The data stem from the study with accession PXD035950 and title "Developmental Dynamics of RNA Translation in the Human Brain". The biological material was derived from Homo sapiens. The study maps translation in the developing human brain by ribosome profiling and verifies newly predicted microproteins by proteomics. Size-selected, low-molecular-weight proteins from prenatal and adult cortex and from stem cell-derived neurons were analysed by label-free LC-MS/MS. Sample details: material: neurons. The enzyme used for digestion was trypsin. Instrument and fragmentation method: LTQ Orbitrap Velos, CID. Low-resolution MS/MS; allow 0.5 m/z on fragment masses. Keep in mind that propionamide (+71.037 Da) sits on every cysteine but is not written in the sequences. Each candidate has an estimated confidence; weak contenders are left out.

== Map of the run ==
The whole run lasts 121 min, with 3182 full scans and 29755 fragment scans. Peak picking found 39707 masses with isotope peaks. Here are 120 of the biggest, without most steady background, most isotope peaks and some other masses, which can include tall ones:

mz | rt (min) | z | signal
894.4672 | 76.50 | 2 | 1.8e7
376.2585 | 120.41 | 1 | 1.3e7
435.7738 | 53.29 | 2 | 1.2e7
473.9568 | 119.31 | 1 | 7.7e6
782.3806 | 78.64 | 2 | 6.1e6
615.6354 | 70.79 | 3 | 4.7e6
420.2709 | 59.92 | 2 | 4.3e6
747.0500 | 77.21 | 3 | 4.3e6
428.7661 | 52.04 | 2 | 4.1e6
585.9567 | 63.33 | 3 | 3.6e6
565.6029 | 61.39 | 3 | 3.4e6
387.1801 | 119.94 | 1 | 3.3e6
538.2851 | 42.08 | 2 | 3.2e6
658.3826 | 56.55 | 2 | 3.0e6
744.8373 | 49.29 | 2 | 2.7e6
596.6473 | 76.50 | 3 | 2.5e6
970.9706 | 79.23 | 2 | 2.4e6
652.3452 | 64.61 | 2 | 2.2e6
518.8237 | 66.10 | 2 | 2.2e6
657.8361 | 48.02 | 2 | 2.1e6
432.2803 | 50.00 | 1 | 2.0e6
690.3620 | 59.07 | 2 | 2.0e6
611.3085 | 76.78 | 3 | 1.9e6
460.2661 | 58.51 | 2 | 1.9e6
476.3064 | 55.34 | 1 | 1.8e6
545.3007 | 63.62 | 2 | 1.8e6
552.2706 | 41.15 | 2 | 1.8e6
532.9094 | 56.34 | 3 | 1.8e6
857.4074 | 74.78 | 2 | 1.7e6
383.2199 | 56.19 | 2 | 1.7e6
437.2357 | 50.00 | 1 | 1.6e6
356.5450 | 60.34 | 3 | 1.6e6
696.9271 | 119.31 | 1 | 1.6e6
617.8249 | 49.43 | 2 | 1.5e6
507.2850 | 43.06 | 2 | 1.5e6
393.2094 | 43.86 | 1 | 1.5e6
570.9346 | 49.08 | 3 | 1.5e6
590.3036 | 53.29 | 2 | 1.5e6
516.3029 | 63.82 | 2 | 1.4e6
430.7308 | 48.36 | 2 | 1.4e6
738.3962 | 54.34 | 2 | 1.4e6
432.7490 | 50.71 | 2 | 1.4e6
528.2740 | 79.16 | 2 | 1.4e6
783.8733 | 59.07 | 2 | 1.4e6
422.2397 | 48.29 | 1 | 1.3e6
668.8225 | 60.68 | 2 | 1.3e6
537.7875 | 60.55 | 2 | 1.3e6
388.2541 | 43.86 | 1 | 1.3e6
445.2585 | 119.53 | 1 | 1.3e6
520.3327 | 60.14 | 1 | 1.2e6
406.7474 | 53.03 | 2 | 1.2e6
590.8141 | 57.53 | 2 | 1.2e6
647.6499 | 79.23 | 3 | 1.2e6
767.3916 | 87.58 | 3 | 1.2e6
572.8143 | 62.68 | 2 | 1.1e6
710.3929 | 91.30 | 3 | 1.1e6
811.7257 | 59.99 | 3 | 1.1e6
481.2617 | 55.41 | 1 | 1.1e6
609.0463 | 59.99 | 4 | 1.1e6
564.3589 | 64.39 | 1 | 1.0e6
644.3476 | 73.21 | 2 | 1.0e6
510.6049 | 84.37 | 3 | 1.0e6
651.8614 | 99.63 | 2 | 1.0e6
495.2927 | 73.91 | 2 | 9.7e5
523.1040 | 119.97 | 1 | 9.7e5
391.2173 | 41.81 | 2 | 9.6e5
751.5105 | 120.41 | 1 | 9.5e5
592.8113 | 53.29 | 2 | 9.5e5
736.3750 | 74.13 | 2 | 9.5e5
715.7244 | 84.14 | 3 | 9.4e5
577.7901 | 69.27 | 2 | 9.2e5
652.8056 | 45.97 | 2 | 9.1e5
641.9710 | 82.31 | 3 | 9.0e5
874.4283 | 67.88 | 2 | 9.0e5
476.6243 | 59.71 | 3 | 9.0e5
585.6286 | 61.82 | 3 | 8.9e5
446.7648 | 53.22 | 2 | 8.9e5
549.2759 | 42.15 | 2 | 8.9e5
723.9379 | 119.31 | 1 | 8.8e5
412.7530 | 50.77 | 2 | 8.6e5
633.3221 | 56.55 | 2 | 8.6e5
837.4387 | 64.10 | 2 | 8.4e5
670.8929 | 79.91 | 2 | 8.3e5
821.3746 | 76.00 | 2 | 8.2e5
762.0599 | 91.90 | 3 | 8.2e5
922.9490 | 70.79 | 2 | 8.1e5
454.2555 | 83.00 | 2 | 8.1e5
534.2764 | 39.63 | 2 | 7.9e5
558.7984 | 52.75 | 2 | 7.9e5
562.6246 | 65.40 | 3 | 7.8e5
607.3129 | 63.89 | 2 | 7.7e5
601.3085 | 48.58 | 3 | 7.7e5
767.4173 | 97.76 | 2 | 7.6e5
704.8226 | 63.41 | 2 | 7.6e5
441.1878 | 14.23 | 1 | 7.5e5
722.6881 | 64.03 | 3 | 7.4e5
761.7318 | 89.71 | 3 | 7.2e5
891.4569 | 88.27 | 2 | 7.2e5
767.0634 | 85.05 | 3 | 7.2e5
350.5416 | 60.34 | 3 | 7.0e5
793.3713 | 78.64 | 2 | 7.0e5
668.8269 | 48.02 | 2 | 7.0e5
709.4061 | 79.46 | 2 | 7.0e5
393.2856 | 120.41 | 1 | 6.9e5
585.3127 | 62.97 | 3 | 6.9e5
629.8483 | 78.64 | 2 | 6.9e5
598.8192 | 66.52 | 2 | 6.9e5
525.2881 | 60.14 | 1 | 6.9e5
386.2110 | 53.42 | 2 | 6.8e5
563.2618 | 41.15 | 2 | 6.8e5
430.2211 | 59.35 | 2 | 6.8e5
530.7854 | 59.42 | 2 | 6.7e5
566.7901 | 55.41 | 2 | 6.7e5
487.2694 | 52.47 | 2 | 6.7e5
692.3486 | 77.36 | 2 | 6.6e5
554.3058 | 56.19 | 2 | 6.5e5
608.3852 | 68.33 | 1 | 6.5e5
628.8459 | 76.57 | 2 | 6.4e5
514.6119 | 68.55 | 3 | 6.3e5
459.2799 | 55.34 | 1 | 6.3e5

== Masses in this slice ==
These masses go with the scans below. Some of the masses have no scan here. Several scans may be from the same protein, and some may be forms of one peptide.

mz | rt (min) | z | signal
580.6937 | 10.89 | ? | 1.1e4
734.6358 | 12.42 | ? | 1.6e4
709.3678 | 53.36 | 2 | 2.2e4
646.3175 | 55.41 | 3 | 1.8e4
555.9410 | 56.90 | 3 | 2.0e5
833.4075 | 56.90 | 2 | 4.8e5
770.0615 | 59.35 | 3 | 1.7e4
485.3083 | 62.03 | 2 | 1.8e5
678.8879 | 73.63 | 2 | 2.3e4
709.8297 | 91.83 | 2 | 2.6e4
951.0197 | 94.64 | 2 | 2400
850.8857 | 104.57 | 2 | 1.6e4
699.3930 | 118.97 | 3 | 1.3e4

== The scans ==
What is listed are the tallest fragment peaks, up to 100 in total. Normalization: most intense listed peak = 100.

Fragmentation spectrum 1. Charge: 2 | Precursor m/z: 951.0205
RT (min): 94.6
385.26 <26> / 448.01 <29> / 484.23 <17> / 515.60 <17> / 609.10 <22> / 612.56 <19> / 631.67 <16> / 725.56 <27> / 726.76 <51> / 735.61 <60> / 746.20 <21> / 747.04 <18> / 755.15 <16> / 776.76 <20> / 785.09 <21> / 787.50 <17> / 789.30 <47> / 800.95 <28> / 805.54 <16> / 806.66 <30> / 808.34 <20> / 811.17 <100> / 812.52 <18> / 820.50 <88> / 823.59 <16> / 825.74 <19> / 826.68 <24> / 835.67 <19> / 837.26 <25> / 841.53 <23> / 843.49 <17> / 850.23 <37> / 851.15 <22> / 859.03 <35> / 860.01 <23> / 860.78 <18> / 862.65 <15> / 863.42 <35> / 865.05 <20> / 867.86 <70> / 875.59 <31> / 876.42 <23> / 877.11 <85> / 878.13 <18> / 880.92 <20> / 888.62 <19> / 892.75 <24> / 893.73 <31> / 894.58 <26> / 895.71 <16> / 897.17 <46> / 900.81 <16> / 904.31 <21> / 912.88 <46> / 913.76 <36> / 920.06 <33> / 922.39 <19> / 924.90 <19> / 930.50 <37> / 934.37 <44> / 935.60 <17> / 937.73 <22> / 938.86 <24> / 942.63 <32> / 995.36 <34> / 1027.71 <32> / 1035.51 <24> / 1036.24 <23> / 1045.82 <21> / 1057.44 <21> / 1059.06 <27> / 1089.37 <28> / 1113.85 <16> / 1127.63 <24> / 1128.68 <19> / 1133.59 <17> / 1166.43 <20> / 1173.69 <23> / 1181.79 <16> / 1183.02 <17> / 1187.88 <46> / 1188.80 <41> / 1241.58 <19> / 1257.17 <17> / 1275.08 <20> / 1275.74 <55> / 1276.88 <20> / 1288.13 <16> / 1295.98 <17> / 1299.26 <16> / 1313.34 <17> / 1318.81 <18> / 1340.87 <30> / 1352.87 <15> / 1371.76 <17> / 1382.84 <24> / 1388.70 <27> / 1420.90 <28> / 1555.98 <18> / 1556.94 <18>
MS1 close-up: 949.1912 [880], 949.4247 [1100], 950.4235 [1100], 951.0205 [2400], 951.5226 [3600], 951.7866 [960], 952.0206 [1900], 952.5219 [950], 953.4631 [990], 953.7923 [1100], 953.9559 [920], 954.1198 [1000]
Suggested sequence: ALTQVLSQANTGGVQSTLL
ID confidence: possible, 60%
Explained peaks:
- 823.59: b8-H2O
- 841.53: b8
- 875.59: y9
- 876.42: y9 13C
- 1275.74: y13
- 1276.88: y13 13C
- 1340.87: b14
- 1555.98: b16
- 1556.94: b16 13C

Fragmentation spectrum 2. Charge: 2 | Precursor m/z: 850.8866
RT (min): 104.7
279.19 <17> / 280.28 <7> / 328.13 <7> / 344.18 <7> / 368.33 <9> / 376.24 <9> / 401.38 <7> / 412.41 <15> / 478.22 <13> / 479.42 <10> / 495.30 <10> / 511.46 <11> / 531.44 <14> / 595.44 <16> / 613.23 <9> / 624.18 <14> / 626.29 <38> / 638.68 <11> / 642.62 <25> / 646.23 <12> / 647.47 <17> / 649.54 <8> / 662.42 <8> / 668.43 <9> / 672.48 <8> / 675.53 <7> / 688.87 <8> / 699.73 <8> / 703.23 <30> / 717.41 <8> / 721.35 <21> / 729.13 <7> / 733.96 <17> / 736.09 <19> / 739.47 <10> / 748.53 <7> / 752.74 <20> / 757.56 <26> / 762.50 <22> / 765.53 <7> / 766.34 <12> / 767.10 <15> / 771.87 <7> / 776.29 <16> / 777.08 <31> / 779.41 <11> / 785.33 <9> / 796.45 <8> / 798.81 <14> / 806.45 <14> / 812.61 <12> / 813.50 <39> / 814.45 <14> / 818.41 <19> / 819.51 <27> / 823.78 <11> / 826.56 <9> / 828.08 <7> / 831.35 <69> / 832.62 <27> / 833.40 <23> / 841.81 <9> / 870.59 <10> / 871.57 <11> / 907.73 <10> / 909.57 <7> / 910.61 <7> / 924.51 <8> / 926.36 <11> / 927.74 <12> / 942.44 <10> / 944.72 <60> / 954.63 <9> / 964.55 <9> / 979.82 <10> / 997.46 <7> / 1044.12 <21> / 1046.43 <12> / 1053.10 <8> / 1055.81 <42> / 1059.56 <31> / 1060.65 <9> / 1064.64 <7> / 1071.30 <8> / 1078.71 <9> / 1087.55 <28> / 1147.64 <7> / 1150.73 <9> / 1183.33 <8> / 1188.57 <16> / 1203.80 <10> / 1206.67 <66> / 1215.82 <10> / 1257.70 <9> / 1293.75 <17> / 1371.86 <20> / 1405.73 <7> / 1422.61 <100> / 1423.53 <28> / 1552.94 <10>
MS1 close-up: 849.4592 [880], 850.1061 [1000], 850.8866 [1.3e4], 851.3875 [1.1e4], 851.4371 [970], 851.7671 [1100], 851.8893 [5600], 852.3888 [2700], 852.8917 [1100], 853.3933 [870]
Suggested sequence: LDTNSDGQLDFSEFL
ID confidence: confident, 99%
Explained peaks:
- 279.19: y2
- 495.30: y4
- 531.44: b5
- 642.62: y5
- 675.53: a7
- 703.23: b7
- 739.47: y6-H2O
- 757.56: y6
- 813.50: b8-H2O
- 831.35: b8
- 870.59: y7
- 944.72: b9
- 1055.81: y9
- 1059.56: b10
- 1060.65: b10 13C
- 1206.67: b11
- 1257.70: y11
- 1293.75: b12
- 1371.86: y12
- 1405.73: b13-NH3
- 1422.61: b13
- 1423.53: b13 13C

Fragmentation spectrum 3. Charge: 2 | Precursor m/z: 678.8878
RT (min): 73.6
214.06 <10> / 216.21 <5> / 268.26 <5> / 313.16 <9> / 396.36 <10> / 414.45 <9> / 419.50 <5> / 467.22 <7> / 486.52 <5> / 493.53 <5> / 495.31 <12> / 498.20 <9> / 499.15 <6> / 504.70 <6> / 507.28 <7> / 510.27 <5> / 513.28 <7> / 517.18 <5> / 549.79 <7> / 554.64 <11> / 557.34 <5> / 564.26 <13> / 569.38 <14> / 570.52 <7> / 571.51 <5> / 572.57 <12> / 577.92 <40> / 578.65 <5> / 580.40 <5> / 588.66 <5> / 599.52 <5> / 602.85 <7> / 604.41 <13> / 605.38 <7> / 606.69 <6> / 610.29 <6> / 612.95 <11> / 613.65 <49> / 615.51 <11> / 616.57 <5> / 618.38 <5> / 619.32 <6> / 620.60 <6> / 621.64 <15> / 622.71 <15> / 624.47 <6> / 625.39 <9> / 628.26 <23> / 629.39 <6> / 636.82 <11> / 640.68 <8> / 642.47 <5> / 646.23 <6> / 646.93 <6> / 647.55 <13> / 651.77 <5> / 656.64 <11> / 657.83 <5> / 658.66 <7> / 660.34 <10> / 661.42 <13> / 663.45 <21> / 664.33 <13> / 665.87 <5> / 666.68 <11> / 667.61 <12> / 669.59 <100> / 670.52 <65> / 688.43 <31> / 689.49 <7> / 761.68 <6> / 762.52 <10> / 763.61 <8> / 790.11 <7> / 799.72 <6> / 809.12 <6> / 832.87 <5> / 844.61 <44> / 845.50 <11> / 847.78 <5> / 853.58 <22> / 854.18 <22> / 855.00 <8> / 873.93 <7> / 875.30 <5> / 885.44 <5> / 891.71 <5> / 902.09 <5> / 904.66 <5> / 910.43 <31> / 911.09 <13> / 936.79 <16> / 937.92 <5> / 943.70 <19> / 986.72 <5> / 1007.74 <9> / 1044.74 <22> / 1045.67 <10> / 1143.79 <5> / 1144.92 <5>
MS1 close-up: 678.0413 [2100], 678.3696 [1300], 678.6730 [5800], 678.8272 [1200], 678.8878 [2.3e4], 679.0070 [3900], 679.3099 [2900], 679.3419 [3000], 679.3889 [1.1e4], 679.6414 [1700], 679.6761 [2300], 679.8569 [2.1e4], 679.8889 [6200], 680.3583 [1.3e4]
Suggested sequence: VNVTVRPGLAM[Oxidation]AL
ID confidence: confident, 99%
Explained peaks:
- 396.36: b4-H2O
- 414.45: b4
- 572.57: y11(2+)
- 577.92: b11(2+)
- 613.65: b12(2+)
- 669.59: b6
- 688.43: y7
- 689.49: y7 13C
- 844.61: y8
- 845.50: y8 13C
- 936.79: b9
- 937.92: b9 13C
- 943.70: y9
- 1007.74: b10
- 1044.74: y10
- 1045.67: y10 13C
- 1143.79: y11

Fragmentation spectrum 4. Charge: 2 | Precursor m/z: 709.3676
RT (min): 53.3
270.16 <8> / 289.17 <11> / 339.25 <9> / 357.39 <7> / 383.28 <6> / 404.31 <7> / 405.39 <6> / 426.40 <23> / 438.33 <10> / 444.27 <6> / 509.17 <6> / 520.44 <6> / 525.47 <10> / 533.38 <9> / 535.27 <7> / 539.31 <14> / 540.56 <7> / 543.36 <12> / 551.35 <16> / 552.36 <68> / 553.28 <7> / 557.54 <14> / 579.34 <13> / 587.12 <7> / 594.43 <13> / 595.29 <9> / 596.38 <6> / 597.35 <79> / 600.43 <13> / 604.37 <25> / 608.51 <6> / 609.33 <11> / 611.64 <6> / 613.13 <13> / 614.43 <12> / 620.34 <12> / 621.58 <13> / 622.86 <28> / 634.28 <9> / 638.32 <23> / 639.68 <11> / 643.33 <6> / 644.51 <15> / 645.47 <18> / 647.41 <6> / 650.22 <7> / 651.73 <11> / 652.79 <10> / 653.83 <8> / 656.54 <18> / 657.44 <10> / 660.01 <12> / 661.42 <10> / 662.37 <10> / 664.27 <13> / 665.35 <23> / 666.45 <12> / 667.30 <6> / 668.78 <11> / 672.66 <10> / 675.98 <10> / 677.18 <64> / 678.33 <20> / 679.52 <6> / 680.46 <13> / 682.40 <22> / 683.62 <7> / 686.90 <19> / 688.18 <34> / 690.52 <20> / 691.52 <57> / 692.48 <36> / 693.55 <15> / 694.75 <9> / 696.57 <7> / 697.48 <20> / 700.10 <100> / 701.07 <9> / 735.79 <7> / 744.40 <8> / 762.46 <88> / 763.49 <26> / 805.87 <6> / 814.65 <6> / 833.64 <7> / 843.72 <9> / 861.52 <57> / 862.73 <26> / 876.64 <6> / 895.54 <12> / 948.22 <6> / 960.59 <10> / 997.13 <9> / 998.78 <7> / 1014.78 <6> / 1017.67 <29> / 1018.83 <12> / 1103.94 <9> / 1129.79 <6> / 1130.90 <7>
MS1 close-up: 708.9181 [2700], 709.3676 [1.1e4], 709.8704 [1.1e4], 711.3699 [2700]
Suggested sequence: ISSIGVVGTAEDNR
ID confidence: confident, 99%
Explained peaks:
- 270.16: b3-H2O
- 289.17: y2
- 383.28: b4-H2O
- 404.31: y3
- 533.38: y4
- 604.37: y5
- 656.54: b7
- 657.44: b7 13C
- 700.10: precursor-H2O(2+)
- 744.40: y7-H2O
- 762.46: y7
- 763.49: y7 13C
- 814.65: b9
- 861.52: y8
- 960.59: y9
- 1014.78: b11
- 1017.67: y10
- 1018.83: y10 13C
- 1129.79: b12

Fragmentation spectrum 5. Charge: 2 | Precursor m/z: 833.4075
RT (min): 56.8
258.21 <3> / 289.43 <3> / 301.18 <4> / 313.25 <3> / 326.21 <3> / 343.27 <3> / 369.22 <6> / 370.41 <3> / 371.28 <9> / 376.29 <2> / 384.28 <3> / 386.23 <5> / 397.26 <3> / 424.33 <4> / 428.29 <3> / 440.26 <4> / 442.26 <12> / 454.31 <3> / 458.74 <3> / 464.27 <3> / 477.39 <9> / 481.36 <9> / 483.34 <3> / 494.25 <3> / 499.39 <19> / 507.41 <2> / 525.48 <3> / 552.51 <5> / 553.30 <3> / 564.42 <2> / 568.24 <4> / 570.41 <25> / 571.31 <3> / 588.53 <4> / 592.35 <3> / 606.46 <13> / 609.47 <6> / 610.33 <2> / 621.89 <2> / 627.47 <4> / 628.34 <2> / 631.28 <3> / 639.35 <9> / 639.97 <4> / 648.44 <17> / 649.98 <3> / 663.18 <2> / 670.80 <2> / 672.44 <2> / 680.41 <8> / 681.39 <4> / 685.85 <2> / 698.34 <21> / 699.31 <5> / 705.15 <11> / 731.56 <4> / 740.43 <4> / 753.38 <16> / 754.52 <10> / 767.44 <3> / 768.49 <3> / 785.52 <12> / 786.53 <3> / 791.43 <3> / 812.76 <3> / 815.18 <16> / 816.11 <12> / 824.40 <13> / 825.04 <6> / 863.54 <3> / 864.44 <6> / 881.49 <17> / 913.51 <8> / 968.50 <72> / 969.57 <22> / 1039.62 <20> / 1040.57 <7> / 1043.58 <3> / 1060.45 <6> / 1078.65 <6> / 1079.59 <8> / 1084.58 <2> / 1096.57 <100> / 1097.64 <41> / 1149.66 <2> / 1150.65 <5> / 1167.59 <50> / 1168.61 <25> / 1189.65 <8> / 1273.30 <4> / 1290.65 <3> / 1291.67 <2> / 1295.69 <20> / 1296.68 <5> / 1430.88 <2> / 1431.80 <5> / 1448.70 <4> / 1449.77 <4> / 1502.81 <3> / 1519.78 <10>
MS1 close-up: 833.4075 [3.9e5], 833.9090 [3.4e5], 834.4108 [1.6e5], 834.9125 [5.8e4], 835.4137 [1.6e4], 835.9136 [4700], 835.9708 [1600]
Suggested sequence: ADALQAGASQFETSAAK
ID confidence: confident, 99%
Explained peaks:
- 258.21: b3
- 343.27: a4
- 371.28: b4
- 376.29: y4
- 477.39: y5
- 481.36: b5-H2O
- 499.39: b5
- 570.41: b6
- 571.31: b6 13C
- 606.46: y6
- 627.47: b7
- 639.35: y13-H2O(2+)
- 648.44: y13(2+)
- 680.41: b8-H2O
- 698.34: b8
- 699.31: b8 13C
- 705.15: y14(2+)
- 740.43: y15(2+)
- 753.38: y7
- 754.52: y7 13C
- 767.44: b9-H2O
- 768.49: b9-NH3
- 785.52: b9
- 786.53: b9 13C
- 824.40: precursor-H2O(2+)
- 863.54: y8-H2O
- 864.44: y8-NH3
- 881.49: y8
- 913.51: b10
- 968.50: y9
- 969.57: y9 13C
- 1039.62: y10
- 1040.57: y10 13C
- 1043.58: b11-NH3
- 1078.65: y11-H2O
- 1079.59: y11-NH3
- 1096.57: y11
- 1097.64: y11 13C
- 1149.66: y12-H2O
- 1150.65: y12-NH3
- 1167.59: y12
- 1168.61: y12 13C
- 1189.65: b12
- 1290.65: b13
- 1291.67: b13 13C
- 1295.69: y13
- 1296.68: y13 13C
- 1431.80: b15-NH3
- 1448.70: b15
- 1449.77: b15 13C
- 1502.81: b16-NH3
- 1519.78: b16

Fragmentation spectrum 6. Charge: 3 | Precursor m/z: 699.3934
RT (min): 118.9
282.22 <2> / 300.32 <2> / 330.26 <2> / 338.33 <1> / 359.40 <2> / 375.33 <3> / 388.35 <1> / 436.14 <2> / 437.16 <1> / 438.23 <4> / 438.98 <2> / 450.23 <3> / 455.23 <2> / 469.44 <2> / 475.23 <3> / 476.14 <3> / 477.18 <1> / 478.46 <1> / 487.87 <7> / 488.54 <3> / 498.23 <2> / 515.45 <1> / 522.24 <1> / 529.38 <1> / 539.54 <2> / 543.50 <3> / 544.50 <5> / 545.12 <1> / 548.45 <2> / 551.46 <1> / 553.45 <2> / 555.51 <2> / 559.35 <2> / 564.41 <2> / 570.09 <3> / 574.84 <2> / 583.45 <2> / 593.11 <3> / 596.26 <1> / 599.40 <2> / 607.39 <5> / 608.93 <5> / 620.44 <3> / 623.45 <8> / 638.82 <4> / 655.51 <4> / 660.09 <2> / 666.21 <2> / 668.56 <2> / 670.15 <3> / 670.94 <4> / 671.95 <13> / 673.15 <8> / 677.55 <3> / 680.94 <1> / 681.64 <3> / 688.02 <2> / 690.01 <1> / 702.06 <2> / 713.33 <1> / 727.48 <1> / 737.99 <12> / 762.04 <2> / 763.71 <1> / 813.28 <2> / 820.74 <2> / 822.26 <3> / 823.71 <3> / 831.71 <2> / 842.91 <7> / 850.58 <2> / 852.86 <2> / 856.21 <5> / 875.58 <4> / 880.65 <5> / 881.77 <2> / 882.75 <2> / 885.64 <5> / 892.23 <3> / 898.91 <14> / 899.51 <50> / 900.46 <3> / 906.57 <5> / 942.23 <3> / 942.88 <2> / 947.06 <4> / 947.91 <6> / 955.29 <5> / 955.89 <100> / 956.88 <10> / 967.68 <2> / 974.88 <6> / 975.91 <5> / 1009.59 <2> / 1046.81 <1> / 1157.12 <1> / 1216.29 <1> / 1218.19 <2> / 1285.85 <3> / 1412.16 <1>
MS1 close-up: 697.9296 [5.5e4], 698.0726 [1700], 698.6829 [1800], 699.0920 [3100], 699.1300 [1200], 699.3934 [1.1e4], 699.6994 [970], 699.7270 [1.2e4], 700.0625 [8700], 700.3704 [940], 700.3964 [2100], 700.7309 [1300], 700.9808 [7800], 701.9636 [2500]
Suggested sequence: HVPEEVLAVLEQEPIILPA
ID confidence: confident, 99%
Explained peaks:
- 487.87: b9(2+)
- 544.50: b10(2+)
- 608.93: b11(2+)
- 623.45: y6
- 875.58: b8
- 880.65: y8
- 881.77: y8 13C
- 898.91: b16(2+)
- 955.89: b17(2+)

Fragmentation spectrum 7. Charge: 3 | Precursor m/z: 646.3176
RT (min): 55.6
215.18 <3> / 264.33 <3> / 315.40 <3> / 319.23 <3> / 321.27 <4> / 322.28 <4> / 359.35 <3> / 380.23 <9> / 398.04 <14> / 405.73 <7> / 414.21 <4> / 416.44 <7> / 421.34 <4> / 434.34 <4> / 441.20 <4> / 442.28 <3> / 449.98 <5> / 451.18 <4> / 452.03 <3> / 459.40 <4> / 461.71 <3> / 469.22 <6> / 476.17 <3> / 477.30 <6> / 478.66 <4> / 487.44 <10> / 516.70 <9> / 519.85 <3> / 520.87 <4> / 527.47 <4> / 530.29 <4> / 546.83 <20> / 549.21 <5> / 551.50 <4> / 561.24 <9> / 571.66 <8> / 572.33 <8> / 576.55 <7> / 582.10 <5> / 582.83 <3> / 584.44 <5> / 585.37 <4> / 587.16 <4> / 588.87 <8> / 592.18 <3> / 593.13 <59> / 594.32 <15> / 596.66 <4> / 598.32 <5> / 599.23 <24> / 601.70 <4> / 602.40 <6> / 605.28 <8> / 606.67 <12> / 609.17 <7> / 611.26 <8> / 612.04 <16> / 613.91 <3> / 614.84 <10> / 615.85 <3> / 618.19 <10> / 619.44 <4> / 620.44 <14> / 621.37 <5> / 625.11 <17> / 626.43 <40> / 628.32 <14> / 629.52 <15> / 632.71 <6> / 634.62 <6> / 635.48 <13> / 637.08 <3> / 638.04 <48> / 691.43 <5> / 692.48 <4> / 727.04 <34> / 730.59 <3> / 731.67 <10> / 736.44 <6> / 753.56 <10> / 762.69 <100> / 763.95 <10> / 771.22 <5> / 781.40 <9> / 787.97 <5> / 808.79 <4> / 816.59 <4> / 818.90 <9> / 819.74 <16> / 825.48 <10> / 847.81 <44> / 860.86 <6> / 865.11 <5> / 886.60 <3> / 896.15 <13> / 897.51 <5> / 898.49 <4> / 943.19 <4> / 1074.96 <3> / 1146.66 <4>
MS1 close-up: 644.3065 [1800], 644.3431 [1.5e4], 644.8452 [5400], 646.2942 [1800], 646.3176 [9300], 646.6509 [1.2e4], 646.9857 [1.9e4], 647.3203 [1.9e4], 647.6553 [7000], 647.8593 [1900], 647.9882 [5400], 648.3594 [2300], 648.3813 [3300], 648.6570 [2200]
Suggested sequence: DRADALQAGASQFETSAAK
ID confidence: confident, 98%
Explained peaks:
- 477.30: y5
- 593.13: b12(2+)
- 753.56: y7
- 781.40: b15(2+)
- 896.15: b18(2+)

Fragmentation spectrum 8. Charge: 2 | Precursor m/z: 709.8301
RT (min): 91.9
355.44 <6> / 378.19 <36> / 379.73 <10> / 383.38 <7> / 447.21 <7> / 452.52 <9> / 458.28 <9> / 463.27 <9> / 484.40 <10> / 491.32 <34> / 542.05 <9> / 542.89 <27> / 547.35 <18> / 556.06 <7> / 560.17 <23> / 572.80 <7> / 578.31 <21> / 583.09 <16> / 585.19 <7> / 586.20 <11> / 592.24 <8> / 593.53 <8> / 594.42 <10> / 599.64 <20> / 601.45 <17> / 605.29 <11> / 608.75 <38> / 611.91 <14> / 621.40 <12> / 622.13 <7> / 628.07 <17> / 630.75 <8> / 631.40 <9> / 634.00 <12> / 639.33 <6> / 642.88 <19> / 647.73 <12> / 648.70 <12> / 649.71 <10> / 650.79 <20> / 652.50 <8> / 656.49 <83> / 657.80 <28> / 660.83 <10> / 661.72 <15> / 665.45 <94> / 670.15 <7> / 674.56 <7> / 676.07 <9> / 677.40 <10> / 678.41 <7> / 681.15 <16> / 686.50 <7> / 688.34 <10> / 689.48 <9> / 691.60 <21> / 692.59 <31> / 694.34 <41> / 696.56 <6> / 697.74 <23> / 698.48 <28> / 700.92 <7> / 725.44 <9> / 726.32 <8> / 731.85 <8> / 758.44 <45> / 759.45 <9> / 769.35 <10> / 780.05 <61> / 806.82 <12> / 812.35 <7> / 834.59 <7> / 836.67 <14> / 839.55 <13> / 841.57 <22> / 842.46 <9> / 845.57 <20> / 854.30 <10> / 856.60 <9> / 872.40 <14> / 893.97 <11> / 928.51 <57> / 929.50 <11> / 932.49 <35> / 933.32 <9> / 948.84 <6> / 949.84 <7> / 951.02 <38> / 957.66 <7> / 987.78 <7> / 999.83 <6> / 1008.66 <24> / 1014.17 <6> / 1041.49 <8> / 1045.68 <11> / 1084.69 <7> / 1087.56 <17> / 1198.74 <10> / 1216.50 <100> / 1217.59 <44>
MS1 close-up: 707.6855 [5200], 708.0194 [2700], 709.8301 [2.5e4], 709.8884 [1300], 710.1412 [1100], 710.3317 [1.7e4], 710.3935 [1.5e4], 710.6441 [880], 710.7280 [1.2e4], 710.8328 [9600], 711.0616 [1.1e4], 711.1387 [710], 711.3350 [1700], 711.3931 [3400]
Suggested sequence: TEFLSFM[Oxidation]NTELA
ID confidence: confident, 99%
Explained peaks:
- 378.19: b3
- 463.27: a4
- 491.32: b4
- 547.35: y5
- 578.31: b5
- 694.34: y6
- 700.92: precursor-H2O(2+)
- 725.44: b6
- 872.40: b7
- 928.51: y8
- 929.50: y8 13C
- 1041.49: y9
- 1087.56: b9
- 1216.50: b10
- 1217.59: b10 13C

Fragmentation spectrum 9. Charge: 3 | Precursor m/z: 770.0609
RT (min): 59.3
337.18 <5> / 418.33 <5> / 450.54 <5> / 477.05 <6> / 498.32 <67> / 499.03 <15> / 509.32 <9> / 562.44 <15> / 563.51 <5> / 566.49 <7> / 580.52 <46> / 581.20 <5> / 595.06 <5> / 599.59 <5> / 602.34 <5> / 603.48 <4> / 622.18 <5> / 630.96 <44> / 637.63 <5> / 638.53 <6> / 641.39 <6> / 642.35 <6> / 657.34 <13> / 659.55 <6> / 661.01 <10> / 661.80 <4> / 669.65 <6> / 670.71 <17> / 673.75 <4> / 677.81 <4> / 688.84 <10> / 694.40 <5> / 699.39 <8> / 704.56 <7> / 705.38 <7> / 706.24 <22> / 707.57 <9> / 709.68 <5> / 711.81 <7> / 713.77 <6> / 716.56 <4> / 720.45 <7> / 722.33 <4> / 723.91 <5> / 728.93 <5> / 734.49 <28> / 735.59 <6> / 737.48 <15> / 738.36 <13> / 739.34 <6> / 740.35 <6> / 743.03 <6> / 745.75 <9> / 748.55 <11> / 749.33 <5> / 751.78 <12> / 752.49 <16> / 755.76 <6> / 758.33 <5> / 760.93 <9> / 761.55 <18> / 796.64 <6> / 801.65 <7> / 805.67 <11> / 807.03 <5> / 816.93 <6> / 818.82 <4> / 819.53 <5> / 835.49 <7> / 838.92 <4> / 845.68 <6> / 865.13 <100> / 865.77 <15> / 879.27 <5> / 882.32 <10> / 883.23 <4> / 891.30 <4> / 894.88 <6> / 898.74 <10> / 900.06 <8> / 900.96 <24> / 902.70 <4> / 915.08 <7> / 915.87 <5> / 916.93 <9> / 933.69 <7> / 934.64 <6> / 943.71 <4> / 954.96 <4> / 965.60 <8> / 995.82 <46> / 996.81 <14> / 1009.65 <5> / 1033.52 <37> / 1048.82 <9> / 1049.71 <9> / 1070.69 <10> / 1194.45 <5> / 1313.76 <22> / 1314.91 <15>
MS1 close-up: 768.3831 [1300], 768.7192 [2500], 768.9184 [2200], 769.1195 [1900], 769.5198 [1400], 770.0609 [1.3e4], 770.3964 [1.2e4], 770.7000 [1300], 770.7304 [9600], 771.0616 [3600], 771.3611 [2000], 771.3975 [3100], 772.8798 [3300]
Suggested sequence: ATAPPAAPAGEGGPPAPPPNLTSNR
ID confidence: confident, 99%
Explained peaks:
- 498.32: y9(2+)
- 509.32: b6
- 562.44: b7-H2O
- 563.51: b7-H2O 13C
- 580.52: b7
- 630.96: y12(2+)
- 657.34: b16(2+)
- 704.56: y6
- 706.24: b17(2+)
- 745.75: b18-H2O(2+)
- 748.55: b9
- 752.49: y15(2+)
- 801.65: y7
- 805.67: b10
- 865.13: y18(2+)
- 898.74: y8
- 916.93: b21(2+)
- 995.82: y9
- 996.81: y9 13C
- 1033.52: y22(2+)
- 1048.82: b13 or y10-H2O
- 1049.71: y10-NH3
- 1313.76: b16
- 1314.91: b16 13C

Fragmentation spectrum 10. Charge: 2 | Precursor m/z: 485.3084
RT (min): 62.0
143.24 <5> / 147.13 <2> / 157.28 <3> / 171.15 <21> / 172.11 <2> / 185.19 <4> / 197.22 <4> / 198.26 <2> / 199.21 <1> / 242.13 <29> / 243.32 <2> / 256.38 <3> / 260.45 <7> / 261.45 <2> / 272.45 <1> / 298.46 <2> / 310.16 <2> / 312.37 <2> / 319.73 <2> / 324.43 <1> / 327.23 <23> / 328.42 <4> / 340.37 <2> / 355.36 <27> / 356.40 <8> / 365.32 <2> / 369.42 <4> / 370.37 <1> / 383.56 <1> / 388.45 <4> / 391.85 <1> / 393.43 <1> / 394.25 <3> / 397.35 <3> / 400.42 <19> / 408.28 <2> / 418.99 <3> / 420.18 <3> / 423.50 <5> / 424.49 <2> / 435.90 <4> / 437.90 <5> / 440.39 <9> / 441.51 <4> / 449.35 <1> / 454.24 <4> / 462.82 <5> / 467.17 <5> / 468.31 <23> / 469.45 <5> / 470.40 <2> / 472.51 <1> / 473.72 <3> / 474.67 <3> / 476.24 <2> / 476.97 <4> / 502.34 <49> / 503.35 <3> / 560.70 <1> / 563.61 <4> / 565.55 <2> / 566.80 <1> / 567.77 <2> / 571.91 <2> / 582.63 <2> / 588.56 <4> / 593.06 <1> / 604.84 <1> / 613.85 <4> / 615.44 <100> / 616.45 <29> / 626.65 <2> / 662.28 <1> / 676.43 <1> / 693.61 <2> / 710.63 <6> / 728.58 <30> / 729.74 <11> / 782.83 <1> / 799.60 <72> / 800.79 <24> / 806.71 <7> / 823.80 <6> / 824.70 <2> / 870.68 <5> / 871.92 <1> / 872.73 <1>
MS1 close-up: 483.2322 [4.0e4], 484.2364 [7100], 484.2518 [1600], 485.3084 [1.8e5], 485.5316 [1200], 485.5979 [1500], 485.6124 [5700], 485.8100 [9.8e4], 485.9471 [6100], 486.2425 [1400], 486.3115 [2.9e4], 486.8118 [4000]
Suggested sequence: VAALIQKLN
ID confidence: confident, 99%
Explained peaks:
- 143.24: a2
- 171.15: b2
- 242.13: b3
- 327.23: a4
- 355.36: b4
- 400.42: y7(2+)
- 440.39: a5
- 468.31: b5
- 469.45: b5 13C
- 502.34: y4
- 503.35: y4 13C
- 615.44: y5
- 616.45: y5 13C
- 728.58: y6
- 729.74: y6 13C
- 799.60: y7
- 800.79: y7 13C
- 870.68: y8

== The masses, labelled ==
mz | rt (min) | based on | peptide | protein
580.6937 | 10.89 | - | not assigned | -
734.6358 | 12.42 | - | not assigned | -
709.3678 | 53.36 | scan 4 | ISSIGVVGTAEDNR | DDT (or a close relative)
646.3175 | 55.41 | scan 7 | DRADALQAGASQFETSAAK | VAMP2 (or a close relative)
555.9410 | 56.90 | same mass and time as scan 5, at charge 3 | ADALQAGASQFETSAAK | VAMP2 (or a close relative)
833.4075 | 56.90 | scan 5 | ADALQAGASQFETSAAK | VAMP2 (or a close relative)
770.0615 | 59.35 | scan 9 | ATAPPAAPAGEGGPPAPPPNLTSNR | VAMP2
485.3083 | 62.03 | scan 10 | VAALIQKLN | BLMH
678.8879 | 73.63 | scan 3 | VNVTVRPGLAM[Oxidation]AL | DDT (or a close relative)
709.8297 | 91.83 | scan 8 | TEFLSFM[Oxidation]NTELA | S100A11
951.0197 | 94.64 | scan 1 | ALTQVLSQANTGGVQSTLL (uncertain) | LAMTOR2, if the peptide is right
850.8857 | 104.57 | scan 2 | LDTNSDGQLDFSEFL | S100A11
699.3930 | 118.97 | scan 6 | HVPEEVLAVLEQEPIILPA | BLMH

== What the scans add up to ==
- Scans 2 and 8: 2 peptides of Protein S100-A11 (S100A11, P31949). These scans cover residues 37-48 and 67-81 of its 105 residues.
- Scans 3 and 4: 2 peptides of D-dopachrome decarboxylase (DDT, P30046). These scans cover residues 38-50 and 62-75 of its 118 residues. Each could also come from a close relative.
- Scans 5, 7 and 9: 3 peptides of Vesicle-associated membrane protein 2 (VAMP2, P63027). These scans cover residues 6-30 and 65-83 of its 116 residues. 2 of the peptides could also come from a close relative.
- Scans 6 and 10: 2 peptides of Bleomycin hydrolase (BLMH, Q13867). These scans cover residues 11-19 and 428-446 of its 455 residues.